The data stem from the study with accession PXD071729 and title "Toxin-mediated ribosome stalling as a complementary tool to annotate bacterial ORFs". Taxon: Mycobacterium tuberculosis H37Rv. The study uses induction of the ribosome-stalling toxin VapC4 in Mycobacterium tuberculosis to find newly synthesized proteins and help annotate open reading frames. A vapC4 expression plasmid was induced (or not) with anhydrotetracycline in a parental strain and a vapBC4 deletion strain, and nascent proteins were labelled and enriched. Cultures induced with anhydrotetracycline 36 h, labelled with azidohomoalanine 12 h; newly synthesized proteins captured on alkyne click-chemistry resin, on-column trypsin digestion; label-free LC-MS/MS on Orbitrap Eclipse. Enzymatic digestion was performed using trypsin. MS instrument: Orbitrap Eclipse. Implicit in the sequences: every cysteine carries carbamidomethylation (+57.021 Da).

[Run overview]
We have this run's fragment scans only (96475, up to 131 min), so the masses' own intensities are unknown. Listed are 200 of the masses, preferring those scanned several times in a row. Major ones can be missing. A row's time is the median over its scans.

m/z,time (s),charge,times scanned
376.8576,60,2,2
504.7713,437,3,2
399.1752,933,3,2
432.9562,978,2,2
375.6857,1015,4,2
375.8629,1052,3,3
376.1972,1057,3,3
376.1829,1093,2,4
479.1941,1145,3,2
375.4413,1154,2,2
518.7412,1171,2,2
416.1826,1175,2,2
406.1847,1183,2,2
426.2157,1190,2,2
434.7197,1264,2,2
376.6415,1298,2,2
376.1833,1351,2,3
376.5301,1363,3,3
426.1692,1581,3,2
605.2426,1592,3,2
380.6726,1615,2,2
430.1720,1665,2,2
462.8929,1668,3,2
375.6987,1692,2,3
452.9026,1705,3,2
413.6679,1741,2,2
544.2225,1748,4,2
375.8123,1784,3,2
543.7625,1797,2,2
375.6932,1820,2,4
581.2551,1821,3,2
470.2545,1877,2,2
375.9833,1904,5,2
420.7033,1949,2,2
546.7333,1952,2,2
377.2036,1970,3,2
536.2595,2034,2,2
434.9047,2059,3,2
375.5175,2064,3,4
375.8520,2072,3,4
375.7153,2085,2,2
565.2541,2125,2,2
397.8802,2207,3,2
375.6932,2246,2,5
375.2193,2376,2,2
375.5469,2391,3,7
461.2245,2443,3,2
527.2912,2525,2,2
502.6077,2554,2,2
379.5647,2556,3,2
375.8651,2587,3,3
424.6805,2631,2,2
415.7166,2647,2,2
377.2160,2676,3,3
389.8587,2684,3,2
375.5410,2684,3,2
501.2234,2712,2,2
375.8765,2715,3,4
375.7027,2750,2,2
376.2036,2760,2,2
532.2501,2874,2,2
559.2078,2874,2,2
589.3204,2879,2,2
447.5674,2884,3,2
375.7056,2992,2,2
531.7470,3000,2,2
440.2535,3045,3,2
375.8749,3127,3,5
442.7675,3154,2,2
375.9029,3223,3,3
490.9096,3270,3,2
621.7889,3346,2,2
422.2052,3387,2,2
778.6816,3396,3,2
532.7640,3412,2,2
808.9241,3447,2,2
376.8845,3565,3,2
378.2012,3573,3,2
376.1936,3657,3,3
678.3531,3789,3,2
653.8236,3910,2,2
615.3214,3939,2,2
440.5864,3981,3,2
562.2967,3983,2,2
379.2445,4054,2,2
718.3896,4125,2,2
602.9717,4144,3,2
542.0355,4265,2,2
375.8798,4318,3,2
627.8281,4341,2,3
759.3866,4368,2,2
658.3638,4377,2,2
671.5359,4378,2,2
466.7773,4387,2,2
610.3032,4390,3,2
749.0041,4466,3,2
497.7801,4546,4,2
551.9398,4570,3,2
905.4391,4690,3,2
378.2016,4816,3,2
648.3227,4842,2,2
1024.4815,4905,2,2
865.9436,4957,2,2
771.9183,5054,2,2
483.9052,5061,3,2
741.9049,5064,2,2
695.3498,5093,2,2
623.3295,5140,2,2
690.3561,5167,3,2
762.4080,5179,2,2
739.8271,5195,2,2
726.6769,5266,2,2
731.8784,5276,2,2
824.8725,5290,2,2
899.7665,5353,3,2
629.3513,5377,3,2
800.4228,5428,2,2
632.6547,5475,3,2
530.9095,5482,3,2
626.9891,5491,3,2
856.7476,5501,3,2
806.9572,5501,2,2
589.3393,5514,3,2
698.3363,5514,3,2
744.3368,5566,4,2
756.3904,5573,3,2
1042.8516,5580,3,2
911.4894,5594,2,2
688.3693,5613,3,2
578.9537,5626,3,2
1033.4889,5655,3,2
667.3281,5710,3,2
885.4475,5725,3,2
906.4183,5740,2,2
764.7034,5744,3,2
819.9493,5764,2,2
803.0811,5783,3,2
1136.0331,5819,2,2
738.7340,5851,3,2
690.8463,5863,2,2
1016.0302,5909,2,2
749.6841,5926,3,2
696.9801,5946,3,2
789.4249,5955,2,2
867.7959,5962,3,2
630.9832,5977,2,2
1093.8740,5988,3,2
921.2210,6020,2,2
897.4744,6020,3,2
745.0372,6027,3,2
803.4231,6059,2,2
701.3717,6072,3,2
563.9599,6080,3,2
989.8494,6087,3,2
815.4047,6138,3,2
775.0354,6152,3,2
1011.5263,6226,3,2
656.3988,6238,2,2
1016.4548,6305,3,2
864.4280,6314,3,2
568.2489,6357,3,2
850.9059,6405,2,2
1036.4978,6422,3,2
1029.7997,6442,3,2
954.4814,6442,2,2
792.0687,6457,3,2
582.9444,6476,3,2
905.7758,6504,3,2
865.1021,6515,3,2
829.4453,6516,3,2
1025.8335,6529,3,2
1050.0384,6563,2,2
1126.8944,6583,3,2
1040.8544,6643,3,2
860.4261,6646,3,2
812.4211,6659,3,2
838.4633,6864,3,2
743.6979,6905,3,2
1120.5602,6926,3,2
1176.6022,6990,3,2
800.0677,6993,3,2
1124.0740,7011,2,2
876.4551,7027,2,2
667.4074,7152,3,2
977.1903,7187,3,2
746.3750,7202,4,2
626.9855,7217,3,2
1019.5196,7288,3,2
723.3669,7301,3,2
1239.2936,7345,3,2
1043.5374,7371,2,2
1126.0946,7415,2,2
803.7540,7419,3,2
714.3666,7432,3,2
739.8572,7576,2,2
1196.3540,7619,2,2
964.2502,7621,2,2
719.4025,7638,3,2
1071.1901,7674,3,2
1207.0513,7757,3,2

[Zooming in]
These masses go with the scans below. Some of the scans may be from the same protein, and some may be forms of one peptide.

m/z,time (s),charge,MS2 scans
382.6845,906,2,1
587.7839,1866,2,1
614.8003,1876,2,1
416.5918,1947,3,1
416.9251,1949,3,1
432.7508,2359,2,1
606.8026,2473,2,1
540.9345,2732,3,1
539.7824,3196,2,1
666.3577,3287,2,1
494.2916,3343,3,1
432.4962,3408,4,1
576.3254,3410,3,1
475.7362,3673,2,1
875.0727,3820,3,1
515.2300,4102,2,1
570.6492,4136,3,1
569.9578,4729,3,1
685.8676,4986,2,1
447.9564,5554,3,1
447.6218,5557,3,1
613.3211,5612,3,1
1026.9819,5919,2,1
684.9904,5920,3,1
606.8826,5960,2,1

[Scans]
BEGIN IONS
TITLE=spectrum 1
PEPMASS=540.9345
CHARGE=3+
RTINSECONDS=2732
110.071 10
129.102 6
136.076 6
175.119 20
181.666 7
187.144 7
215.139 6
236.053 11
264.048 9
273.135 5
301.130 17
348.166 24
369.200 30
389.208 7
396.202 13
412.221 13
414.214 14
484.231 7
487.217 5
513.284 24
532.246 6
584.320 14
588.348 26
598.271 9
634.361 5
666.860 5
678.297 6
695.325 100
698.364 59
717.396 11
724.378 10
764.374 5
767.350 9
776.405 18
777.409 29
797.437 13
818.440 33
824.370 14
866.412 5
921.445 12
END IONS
Possible sequences:
  HYLVANVEPNDGHR, probability 99%
Identified fragments:
110.071	immonium H
136.076	immonium Y
175.119	y1
273.135	a2
301.130	b2
348.166	y6++
369.200	y3
396.202	b3-H2O
414.214	b3
484.231	y4
513.284	b4
584.320	b5
598.271	y5
678.297	y6-NH3
695.325	y6
698.364	b6
797.437	b7
824.370	y7

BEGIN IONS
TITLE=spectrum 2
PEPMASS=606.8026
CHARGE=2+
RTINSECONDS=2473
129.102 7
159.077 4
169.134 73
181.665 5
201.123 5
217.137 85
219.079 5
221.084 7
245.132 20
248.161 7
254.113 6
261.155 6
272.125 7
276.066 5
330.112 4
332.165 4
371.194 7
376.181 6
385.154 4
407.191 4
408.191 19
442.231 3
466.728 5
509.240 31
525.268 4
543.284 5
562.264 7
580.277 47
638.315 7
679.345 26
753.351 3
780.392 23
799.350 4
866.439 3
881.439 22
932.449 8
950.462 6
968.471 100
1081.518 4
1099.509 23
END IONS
Possible sequences:
  IMSTTVATCTK, probability 99%
Identified fragments:
129.102	y1-H2O
201.123	int. TV
217.137	a2
219.079	int. MS
245.132	b2
248.161	y2
332.165	b3
408.191	y3
509.240	y4
562.264	y5-H2O
580.277	y5
679.345	y6
780.392	y7
881.439	y8
950.462	y9-H2O
968.471	y9
1099.509	y10

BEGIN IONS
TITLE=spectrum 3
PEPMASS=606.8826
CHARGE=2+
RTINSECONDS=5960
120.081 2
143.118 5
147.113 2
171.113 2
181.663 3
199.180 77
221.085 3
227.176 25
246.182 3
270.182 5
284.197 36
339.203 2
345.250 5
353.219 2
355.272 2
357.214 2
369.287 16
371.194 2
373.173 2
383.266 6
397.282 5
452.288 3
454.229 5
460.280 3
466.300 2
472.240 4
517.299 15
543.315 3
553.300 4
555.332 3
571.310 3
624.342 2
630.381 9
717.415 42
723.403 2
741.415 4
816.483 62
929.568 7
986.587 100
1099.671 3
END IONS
Possible sequences:
  LIGIVSIGDVVK, probability 99%
Identified fragments:
143.118	int. IG-CO
147.113	y1
171.113	int. IG
199.180	a2
227.176	b2
246.182	y2
270.182	int. GIV
284.197	b3
345.250	y3
357.214	int. GIVS
369.287	a4
371.194	int. GDVV
373.173	int. SIGD
383.266	int. IGIV
397.282	b4
460.280	y4
517.299	y5
630.381	y6
717.415	y7
816.483	y8
929.568	y9
986.587	y10
1099.671	y11

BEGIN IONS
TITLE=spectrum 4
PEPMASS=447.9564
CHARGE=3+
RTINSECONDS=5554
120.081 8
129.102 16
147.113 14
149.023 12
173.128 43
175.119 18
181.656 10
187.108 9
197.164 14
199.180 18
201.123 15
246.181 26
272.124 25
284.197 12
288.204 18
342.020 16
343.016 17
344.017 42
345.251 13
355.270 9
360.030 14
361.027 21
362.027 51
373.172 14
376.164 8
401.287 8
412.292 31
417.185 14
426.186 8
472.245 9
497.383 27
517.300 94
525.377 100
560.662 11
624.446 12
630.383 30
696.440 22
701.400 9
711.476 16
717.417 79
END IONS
Possible sequences:
  KLIGIVSIGDVVK selected as M+1, probability 99%
Identified fragments:
129.102	y1-H2O
147.113	y1
173.128	y3++
187.108	int. VS
201.123	int. SI
246.181	y2
272.124	int. GDV
284.197	int. LIG
345.251	y3
355.270	b3
373.172	int. SIGD
412.292	b4
497.383	a5
517.300	y5
525.377	b5
624.446	b6
630.383	y6
711.476	b7
717.417	y7

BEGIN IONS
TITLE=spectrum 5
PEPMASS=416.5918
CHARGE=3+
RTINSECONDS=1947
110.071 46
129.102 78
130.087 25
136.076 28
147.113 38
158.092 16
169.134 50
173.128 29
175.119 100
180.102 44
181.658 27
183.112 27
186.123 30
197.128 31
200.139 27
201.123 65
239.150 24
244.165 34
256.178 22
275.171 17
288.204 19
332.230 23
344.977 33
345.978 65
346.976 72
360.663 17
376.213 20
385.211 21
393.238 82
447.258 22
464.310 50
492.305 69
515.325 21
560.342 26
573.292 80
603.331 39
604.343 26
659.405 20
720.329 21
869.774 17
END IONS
Possible sequences:
  VRHVPVLDGKK, probability 99%
Identified fragments:
110.071	immonium H
129.102	y1-H2O
130.087	y1-NH3
147.113	y1
239.150	b2-NH3
256.178	b2
332.230	y3
376.213	b3-NH3
385.211	int. VLDG
393.238	b3
447.258	y4
464.310	a4
492.305	b4
560.342	y5
659.405	y6

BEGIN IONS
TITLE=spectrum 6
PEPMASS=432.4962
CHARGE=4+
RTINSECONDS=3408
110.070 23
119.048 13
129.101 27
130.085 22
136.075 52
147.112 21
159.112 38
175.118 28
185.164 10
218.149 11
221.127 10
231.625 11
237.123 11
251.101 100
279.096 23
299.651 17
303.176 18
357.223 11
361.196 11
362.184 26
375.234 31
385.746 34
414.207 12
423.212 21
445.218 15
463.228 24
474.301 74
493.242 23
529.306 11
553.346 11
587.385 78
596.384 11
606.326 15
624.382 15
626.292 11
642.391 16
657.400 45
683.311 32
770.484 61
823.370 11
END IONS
Possible sequences:
  QLHTYGASVLSRPVAK, probability 90%
Identified fragments:
110.070	immonium H
129.101	y1-H2O
130.085	y1-NH3
136.075	immonium Y
147.112	y1
159.112	y3++
218.149	y2
231.625	b4-H2O++
357.223	int. LSR
361.196	b3-H2O
362.184	b3-NH3
385.746	y7++
463.228	b4-NH3
553.346	y5-NH3
626.292	b5-NH3
657.400	y6
683.311	b6-NH3
770.484	y7

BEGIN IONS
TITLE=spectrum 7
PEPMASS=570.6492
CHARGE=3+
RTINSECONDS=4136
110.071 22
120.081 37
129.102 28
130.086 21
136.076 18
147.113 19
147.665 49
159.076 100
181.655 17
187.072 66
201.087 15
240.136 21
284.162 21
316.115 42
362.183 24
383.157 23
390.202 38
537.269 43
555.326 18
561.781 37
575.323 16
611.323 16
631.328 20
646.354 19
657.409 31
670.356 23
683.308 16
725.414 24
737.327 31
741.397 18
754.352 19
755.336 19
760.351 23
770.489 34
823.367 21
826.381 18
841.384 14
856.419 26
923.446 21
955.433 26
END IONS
Relative to scan 6, the neutral mass is about 17.03 Da lighter. Shared peaks include that scan's y1, y6 and y7.
Possible sequences:
  [Gln->pyro-Glu]-QLHTYGASVLSRPVAK, probability 90%
Identified fragments:
110.071	immonium H
129.102	y1-H2O
130.086	y1-NH3
136.076	immonium Y
147.113	y1
362.183	b3
561.781	b11-H2O++
657.409	y6
737.327	b7-NH3
754.352	b7
770.489	y7
823.367	b8-H2O
841.384	b8

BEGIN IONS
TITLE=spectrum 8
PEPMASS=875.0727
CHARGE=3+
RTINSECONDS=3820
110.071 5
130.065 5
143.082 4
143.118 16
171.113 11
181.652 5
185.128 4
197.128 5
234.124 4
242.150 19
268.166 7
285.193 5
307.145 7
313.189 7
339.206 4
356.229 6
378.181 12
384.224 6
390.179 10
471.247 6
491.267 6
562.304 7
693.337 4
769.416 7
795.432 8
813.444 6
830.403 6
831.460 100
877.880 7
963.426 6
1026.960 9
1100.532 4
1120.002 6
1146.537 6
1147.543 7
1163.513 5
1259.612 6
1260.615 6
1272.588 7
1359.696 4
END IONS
Possible sequences: not identified
A peptide near this m/z would explain some peaks: GLAAAADGAAVGCGHAGDGNVHMAIACK/3 at m/z 874.74, with b2 171.113, b3 242.150, y2 307.145, b4 313.189, y3 378.181, b5 384.224, y4 491.267, y5 562.304, y6 693.337, y7 830.403, y10 1100.532, y12 1272.588

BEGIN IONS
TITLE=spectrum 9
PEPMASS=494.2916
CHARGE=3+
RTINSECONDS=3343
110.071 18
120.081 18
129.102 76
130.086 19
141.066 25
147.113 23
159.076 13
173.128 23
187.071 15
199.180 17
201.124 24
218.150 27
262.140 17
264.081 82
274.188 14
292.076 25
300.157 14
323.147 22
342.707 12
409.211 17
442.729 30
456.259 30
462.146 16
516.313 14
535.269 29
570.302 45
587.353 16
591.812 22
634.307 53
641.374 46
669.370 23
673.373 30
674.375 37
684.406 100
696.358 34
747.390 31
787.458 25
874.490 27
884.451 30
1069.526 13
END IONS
Possible sequences:
  RALDNVKPALEVR, probability 99%
Identified fragments:
274.188	y2
342.707	y6++
456.259	b4
516.313	y4
570.302	b5
587.353	y5
641.374	a6
669.370	b6
684.406	y6
Probable second peptide in the scan: ADLIGQHIGETEAK/3 at m/z 494.59, with y1 147.113, b2 187.071, y2 218.150, b3 300.157, y6 634.307, y7 747.390, y8 884.451, y10 1069.526

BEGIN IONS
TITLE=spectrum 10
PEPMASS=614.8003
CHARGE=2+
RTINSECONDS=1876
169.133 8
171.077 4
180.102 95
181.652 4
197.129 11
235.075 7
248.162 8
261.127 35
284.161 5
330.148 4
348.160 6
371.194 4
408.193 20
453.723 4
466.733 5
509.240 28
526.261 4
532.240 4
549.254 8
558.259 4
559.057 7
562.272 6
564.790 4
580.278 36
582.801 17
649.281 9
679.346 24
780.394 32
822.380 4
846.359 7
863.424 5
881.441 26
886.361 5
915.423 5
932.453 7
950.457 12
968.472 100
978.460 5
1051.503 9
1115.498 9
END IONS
Compared with scan 2, this peptide measures about 16.00 Da heavier. Shared peaks include scan 2's y2, y3, y4, y5, y6, y7, y8 and y9. Moved by the same mass: that scan's b2 to 261.127, b3 to 348.160.
Possible sequences:
  IM[Oxidation]STTVATCTK, probability 99%
Identified fragments:
197.129	b2-CH4SO
235.075	int. M[Oxidation]S
248.162	y2
261.127	b2
284.161	b3-CH4SO
330.148	b3-H2O
348.160	b3
408.193	y3
509.240	y4
526.261	y10-CH4SO++
532.240	b5-H2O
549.254	y10-H2O++
558.259	y10++
562.272	y5-H2O
580.278	y5
582.801	parent-CH4SO++
679.346	y6
780.394	y7
863.424	y8-H2O
881.441	y8
950.457	y9-H2O
968.472	y9

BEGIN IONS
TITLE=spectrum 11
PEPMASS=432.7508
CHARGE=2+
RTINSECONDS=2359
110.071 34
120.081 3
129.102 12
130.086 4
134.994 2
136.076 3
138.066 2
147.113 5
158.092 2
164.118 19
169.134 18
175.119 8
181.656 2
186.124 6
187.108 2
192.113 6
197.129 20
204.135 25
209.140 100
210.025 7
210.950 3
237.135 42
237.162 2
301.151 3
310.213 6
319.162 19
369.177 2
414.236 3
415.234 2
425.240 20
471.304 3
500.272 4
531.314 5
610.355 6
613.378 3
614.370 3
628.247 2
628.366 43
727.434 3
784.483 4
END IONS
Possible sequences:
  HVPVLDGK, probability 99%
Identified fragments:
110.071	immonium H
129.102	y1-H2O
130.086	y1-NH3
147.113	y1
169.134	int. VP-CO
186.124	y2-H2O
187.108	y2-NH3
197.129	int. VP
204.135	y2
209.140	a2
237.135	b2
301.151	y3-H2O
310.213	int. PVL
319.162	y3
414.236	y4-H2O
425.240	int. PVLD
531.314	y5
610.355	y6-H2O
628.366	y6
727.434	y7

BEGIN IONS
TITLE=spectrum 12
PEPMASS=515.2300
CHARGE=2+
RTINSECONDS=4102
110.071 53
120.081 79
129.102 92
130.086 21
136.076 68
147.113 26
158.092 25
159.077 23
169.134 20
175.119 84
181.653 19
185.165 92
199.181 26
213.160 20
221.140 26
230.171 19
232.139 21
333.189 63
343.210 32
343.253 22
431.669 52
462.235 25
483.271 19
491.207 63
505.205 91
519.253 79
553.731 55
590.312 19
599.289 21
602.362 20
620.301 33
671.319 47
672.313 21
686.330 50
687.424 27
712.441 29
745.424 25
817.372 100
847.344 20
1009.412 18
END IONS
Possible sequences: no reliable match

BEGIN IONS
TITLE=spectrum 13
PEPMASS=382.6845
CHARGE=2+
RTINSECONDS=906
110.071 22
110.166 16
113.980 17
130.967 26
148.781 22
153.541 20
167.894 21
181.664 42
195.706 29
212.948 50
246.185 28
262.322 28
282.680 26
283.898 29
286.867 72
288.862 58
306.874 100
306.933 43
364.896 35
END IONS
Possible sequences:
  M[Oxidation]AGAGDVK, probability 30%
Identified fragments:
246.185	y2

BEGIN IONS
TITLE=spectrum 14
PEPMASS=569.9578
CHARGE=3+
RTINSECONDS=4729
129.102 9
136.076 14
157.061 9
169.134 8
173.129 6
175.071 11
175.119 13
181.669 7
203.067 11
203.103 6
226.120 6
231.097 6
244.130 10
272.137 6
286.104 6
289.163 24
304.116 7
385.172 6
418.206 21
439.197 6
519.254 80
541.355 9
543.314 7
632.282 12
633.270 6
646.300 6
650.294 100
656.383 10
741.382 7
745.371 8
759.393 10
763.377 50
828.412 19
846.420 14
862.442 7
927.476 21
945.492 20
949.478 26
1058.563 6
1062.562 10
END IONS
Possible sequences:
  SDTVDKISVLMTENR, probability 99%
Identified fragments:
175.071	a2
175.119	y1
203.067	b2
203.103	int. TE-CO
231.097	int. TE
244.130	int. DK
272.137	y2-NH3
286.104	b3-H2O
289.163	y2
304.116	b3
385.172	b4-H2O
418.206	y3
519.254	y4
632.282	y5-H2O
633.270	y5-NH3
646.300	b6
650.294	y5
741.382	b7-H2O
745.371	y6-H2O
759.393	b7
763.377	y6
828.412	b8-H2O
846.420	b8
862.442	y7
927.476	b9-H2O
945.492	b9
949.478	y8
1058.563	b10
1062.562	y9

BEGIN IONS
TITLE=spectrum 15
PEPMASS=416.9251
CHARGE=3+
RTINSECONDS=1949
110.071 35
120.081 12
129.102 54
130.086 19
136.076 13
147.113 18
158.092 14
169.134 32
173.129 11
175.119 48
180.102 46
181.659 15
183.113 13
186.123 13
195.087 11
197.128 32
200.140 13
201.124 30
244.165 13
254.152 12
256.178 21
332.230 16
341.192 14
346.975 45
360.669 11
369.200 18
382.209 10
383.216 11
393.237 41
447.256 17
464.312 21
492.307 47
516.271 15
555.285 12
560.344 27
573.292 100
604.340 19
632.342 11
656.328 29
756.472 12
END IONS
Possible sequences:
  VRHVPVLDGKK selected as M+1, probability 99%
Identified fragments:
110.071	immonium H
120.081	b2-NH3++
129.102	y1-H2O
130.086	y1-NH3
147.113	y1
256.178	b2
332.230	y3
393.237	b3
447.256	y4
464.312	a4
492.307	b4
560.344	y5
756.472	y7

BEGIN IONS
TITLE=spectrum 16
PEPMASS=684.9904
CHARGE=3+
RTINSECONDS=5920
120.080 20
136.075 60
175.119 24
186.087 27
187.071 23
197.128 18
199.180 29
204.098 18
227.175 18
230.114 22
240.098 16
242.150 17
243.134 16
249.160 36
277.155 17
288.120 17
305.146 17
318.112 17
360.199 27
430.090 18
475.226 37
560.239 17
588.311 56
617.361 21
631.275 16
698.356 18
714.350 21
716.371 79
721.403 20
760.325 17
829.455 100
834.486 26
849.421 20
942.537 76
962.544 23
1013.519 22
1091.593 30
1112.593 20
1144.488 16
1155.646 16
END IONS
Possible sequences:
  MGELEAEQQQLQSYITQG, probability 90%
Identified fragments:
136.075	immonium Y
186.087	y2-H2O
187.071	y2-NH3
204.098	y2
288.120	y3-NH3
305.146	y3
318.112	b3
560.239	b5
631.275	b6
760.325	b7
1144.488	b10

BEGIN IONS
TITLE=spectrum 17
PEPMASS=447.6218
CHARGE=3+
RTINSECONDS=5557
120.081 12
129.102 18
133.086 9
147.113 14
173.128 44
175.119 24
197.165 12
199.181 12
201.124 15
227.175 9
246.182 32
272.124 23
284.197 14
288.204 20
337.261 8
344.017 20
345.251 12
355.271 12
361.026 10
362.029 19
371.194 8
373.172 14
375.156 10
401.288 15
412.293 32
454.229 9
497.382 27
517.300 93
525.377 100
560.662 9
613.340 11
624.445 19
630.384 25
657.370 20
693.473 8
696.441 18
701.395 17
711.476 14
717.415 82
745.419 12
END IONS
Compared with scan 3, this peptide measures about 128.09 Da heavier. Shared peaks include scan 3's y1, y2, y3, y5, y6 and y7. Moved by the same mass: scan 3's b2 to 355.271 (b3 here), b3 to 412.293 (b4 here), b4 to 525.377 (b5 here).
Possible sequences:
  KLIGIVSIGDVVK, probability 99%
Identified fragments:
129.102	y1-H2O
147.113	y1
173.128	y3++
199.181	int. LI-CO
201.124	int. SI
227.175	int. LI
246.182	y2
272.124	int. GDV
284.197	int. LIG
337.261	b3-H2O
345.251	y3
355.271	b3
371.194	int. GDVV
373.172	int. SIGD
412.293	b4
497.382	a5
517.300	y5
525.377	b5
624.445	b6
630.384	y6
693.473	b7-H2O
711.476	b7
717.415	y7

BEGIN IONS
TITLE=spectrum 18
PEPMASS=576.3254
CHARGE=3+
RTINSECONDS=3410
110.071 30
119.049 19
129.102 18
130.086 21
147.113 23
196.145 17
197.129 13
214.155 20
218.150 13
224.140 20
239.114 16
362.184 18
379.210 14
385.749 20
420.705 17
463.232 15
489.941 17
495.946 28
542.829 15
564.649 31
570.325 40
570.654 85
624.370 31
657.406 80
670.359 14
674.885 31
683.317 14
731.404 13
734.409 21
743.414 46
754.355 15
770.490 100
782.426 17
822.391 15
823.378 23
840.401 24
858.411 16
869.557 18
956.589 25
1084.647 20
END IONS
Same neutral mass as scan 6, at another charge and at about the same time. The peaks in common include that scan's y1, y2, y6, y7 and y7++.
Possible sequences:
  QLHTYGASVLSRPVAK, probability 99%
Identified fragments:
110.071	immonium H
129.102	y1-H2O
130.086	y1-NH3
147.113	y1
197.129	int. PV
214.155	a2
218.150	y2
224.140	b2-H2O
239.114	int. HT
362.184	b3-NH3
379.210	b3
385.749	y7++
420.705	b8-H2O++
463.232	b4-NH3
495.946	y14+++
542.829	y11++
570.325	parent-H2O+++
570.654	parent-NH3+++
657.406	y6
674.885	y13++
683.317	b6-NH3
734.409	y14-H2O++
743.414	y14++
754.355	b7-NH3
770.490	y7
782.426	b15-NH3++
840.401	b8-H2O
858.411	b8
869.557	y8
956.589	y9
1084.647	y11

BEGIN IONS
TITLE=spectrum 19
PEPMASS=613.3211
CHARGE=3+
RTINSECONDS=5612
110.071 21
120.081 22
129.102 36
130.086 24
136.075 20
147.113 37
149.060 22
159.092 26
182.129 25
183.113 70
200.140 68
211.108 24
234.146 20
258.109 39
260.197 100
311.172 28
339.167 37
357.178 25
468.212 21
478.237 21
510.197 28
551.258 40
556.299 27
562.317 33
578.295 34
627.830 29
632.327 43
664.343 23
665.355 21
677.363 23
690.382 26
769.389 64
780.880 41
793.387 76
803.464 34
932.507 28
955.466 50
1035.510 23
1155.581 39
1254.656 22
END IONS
Possible sequences:
  QVGAEVVSLWHADADLK, probability 99%
Identified fragments:
110.071	immonium H
129.102	y1-H2O
130.086	y1-NH3
147.113	y1
159.092	immonium W
200.140	a2
211.108	b2-NH3
258.109	int. GAE
260.197	y2
339.167	b4-NH3
357.178	int. VGAE
468.212	b5-NH3
478.237	y8++
578.295	y10++
627.830	y11++
632.327	y6
677.363	y12++
769.389	y7
780.880	b15-H2O++
955.466	y8
1155.581	y10
1254.656	y11

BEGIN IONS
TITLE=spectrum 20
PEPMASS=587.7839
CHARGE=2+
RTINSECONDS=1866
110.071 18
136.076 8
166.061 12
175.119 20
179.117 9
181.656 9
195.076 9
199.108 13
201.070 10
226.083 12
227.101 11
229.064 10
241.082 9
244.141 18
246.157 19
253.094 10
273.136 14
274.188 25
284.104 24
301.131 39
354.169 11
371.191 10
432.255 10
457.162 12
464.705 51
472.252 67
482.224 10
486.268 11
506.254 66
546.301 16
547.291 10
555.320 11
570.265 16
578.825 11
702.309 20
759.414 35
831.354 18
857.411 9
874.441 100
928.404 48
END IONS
Possible sequences:
  YHDNVNGSLR, probability 99%
Identified fragments:
110.071	immonium H
136.076	immonium Y
175.119	y1
273.136	a2
301.131	b2
432.255	y4
506.254	y9++
546.301	y5
759.414	y7
857.411	y8-NH3
874.441	y8

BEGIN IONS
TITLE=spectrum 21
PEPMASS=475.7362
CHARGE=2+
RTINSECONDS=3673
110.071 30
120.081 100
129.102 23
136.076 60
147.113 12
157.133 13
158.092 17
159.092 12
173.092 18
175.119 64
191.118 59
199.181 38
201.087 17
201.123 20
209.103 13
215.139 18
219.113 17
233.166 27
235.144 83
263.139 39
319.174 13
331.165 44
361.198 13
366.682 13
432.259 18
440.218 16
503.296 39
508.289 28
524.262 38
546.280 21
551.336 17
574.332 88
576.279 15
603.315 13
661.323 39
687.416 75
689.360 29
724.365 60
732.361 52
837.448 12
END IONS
Possible sequences:
  AFAHYRW, probability 90%
Identified fragments:
110.071	immonium H
120.081	immonium F
136.076	immonium Y
159.092	immonium W
191.118	a2
219.113	b2
331.165	y4++
361.198	y2
366.682	y5++
440.218	y6++
524.262	y3
661.323	y4
732.361	y5
Probable second peptide in the scan: VYIAAISGR/2 at m/z 475.28, with y1 175.119, b2 263.139, y3 319.174, y4 432.259, y5 503.296, y6 574.332, y7 687.416

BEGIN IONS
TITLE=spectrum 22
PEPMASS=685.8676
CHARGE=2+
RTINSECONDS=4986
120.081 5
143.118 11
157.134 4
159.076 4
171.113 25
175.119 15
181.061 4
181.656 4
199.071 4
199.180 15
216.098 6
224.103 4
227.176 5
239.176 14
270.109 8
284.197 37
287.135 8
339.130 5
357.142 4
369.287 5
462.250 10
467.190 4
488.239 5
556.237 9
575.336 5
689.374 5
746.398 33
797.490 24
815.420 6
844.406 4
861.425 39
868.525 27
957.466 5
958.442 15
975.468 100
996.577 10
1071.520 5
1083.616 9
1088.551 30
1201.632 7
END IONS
Possible sequences:
  ESASQALPGLLER, probability 90%
Identified fragments:
175.119	y1
199.071	b2-H2O
270.109	b3-H2O
284.197	int. GLL
287.135	y2-NH3
357.142	b4-H2O
556.237	b6-H2O
797.490	y7
868.525	y8
996.577	y9
1083.616	y10

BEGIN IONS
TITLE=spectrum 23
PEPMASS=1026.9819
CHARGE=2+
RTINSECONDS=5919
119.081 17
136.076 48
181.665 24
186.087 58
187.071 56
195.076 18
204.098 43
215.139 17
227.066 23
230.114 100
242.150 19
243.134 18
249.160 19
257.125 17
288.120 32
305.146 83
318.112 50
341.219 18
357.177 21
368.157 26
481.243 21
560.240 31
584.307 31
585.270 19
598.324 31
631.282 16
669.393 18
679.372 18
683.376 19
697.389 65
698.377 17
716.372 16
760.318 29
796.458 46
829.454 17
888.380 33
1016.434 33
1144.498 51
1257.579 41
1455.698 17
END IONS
The same neutral mass as scan 16, in a different charge state and at about the same time. Recurring here: that scan's b3, b5, b6, b7, b10, y2 and y3.
Possible sequences:
  MGELEAEQQQLQSYITQG, probability 99%
Identified fragments:
136.076	immonium Y
186.087	y2-H2O
187.071	y2-NH3
204.098	y2
215.139	int. IT
230.114	int. TQ
242.150	int. QL
243.134	int. EL
257.125	int. QQ
288.120	y3-NH3
305.146	y3
318.112	b3
560.240	b5
631.282	b6
760.318	b7
888.380	b8
1016.434	b9
1144.498	b10
1257.579	b11

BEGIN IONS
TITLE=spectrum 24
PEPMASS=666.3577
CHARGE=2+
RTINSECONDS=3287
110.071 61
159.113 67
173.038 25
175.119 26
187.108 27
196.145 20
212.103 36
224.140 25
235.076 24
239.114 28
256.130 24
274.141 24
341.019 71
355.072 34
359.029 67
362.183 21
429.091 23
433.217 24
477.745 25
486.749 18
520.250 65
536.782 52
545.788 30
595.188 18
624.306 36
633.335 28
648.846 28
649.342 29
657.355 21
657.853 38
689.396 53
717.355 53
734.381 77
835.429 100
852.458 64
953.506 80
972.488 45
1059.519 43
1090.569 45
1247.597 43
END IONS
Possible sequences:
  QLHTYGASVLSR, probability 90%
Identified fragments:
110.071	immonium H
175.119	y1
224.140	b2-H2O
362.183	b3-NH3
536.782	y10-H2O++
545.788	y10++
657.355	parent-H2O++
689.396	y7
835.429	y8-NH3
852.458	y8
953.506	y9
1090.569	y10

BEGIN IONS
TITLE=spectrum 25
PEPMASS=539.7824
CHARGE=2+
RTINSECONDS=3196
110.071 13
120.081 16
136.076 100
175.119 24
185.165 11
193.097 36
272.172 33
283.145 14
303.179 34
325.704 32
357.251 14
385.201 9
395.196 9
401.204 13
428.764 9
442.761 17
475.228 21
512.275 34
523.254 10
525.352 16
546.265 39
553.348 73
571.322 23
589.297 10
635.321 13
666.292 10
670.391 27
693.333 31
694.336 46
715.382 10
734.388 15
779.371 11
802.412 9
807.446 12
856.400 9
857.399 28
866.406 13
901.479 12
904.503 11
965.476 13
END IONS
Possible sequences:
  ISVLM[Oxidation]TENR, probability 90%
Identified fragments:
175.119	y1
666.292	y5
779.371	y6
901.479	y8-CH4SO
965.476	y8
Probable second peptide in the scan: GYYFAGDGAR/2 at m/z 538.74, with y3 303.179, y5 475.228, y6 546.265, y7 693.333, y8 856.400

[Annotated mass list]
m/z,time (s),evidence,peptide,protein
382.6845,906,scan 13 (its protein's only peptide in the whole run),M[Oxidation]AGAGDVK (only a guess),"Uncharacterized protein (A0A655APZ3), if the peptide is right (rests on one peptide)"
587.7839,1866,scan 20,YHDNVNGSLR,purQ
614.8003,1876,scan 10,IM[Oxidation]STTVATCTK,Conserved protein (P71737)
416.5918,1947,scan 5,VRHVPVLDGKK,Conserved protein (P71737)
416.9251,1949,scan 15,VRHVPVLDGKK selected as M+1,Conserved protein (P71737)
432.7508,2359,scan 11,HVPVLDGK,Conserved protein (P71737)
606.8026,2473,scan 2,IMSTTVATCTK,Conserved protein (P71737)
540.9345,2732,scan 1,HYLVANVEPNDGHR,cobB
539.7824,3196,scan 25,ISVLM[Oxidation]TENR,Conserved protein (P71737)
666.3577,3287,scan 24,QLHTYGASVLSR,Conserved protein (P71737)
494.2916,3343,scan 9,RALDNVKPALEVR,rpsG
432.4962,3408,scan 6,QLHTYGASVLSRPVAK,Conserved protein (P71737)
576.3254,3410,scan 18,QLHTYGASVLSRPVAK,Conserved protein (P71737)
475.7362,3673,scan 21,AFAHYRW,rpsG
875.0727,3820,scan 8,not assigned,-
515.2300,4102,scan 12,not assigned,-
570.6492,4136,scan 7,[Gln->pyro-Glu]-QLHTYGASVLSRPVAK,Conserved protein (P71737)
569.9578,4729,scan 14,SDTVDKISVLMTENR,Conserved protein (P71737)
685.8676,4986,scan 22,ESASQALPGLLER,cobB
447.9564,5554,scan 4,KLIGIVSIGDVVK selected as M+1,Conserved protein (P71737)
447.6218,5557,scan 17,KLIGIVSIGDVVK,Conserved protein (P71737)
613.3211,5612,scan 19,QVGAEVVSLWHADADLK,purQ
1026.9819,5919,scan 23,MGELEAEQQQLQSYITQG,Conserved protein (P71737)
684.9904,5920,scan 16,MGELEAEQQQLQSYITQG,Conserved protein (P71737)
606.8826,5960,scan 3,LIGIVSIGDVVK,Conserved protein (P71737)

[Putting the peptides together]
- Scans 1 and 22: 2 peptides of NAD-dependent protein deacylase (cobB, P9WGG3). These scans cover residues 57-70 and 219-231 of its 237 residues.
- Scans 2, 3, 4, 5, 6, 7, 10, 11, 14, 15, 16, 17, 18, 23, 24 and 25: 10 peptides of Conserved protein (Rv2406c, P71737). These scans cover residues 58-122 and 125-142 of its 142 residues.
- Scans 9 and 21: 2 peptides of Small ribosomal subunit protein uS7 (rpsG, P9WH29). These scans cover residues 64-76 and 150-156 of its 156 residues.
- Scans 19 and 20: 2 peptides of Phosphoribosylformylglycinamidine synthase subunit PurQ (purQ, P9WHL5). These scans cover residues 25-41 and 168-177 of its 224 residues.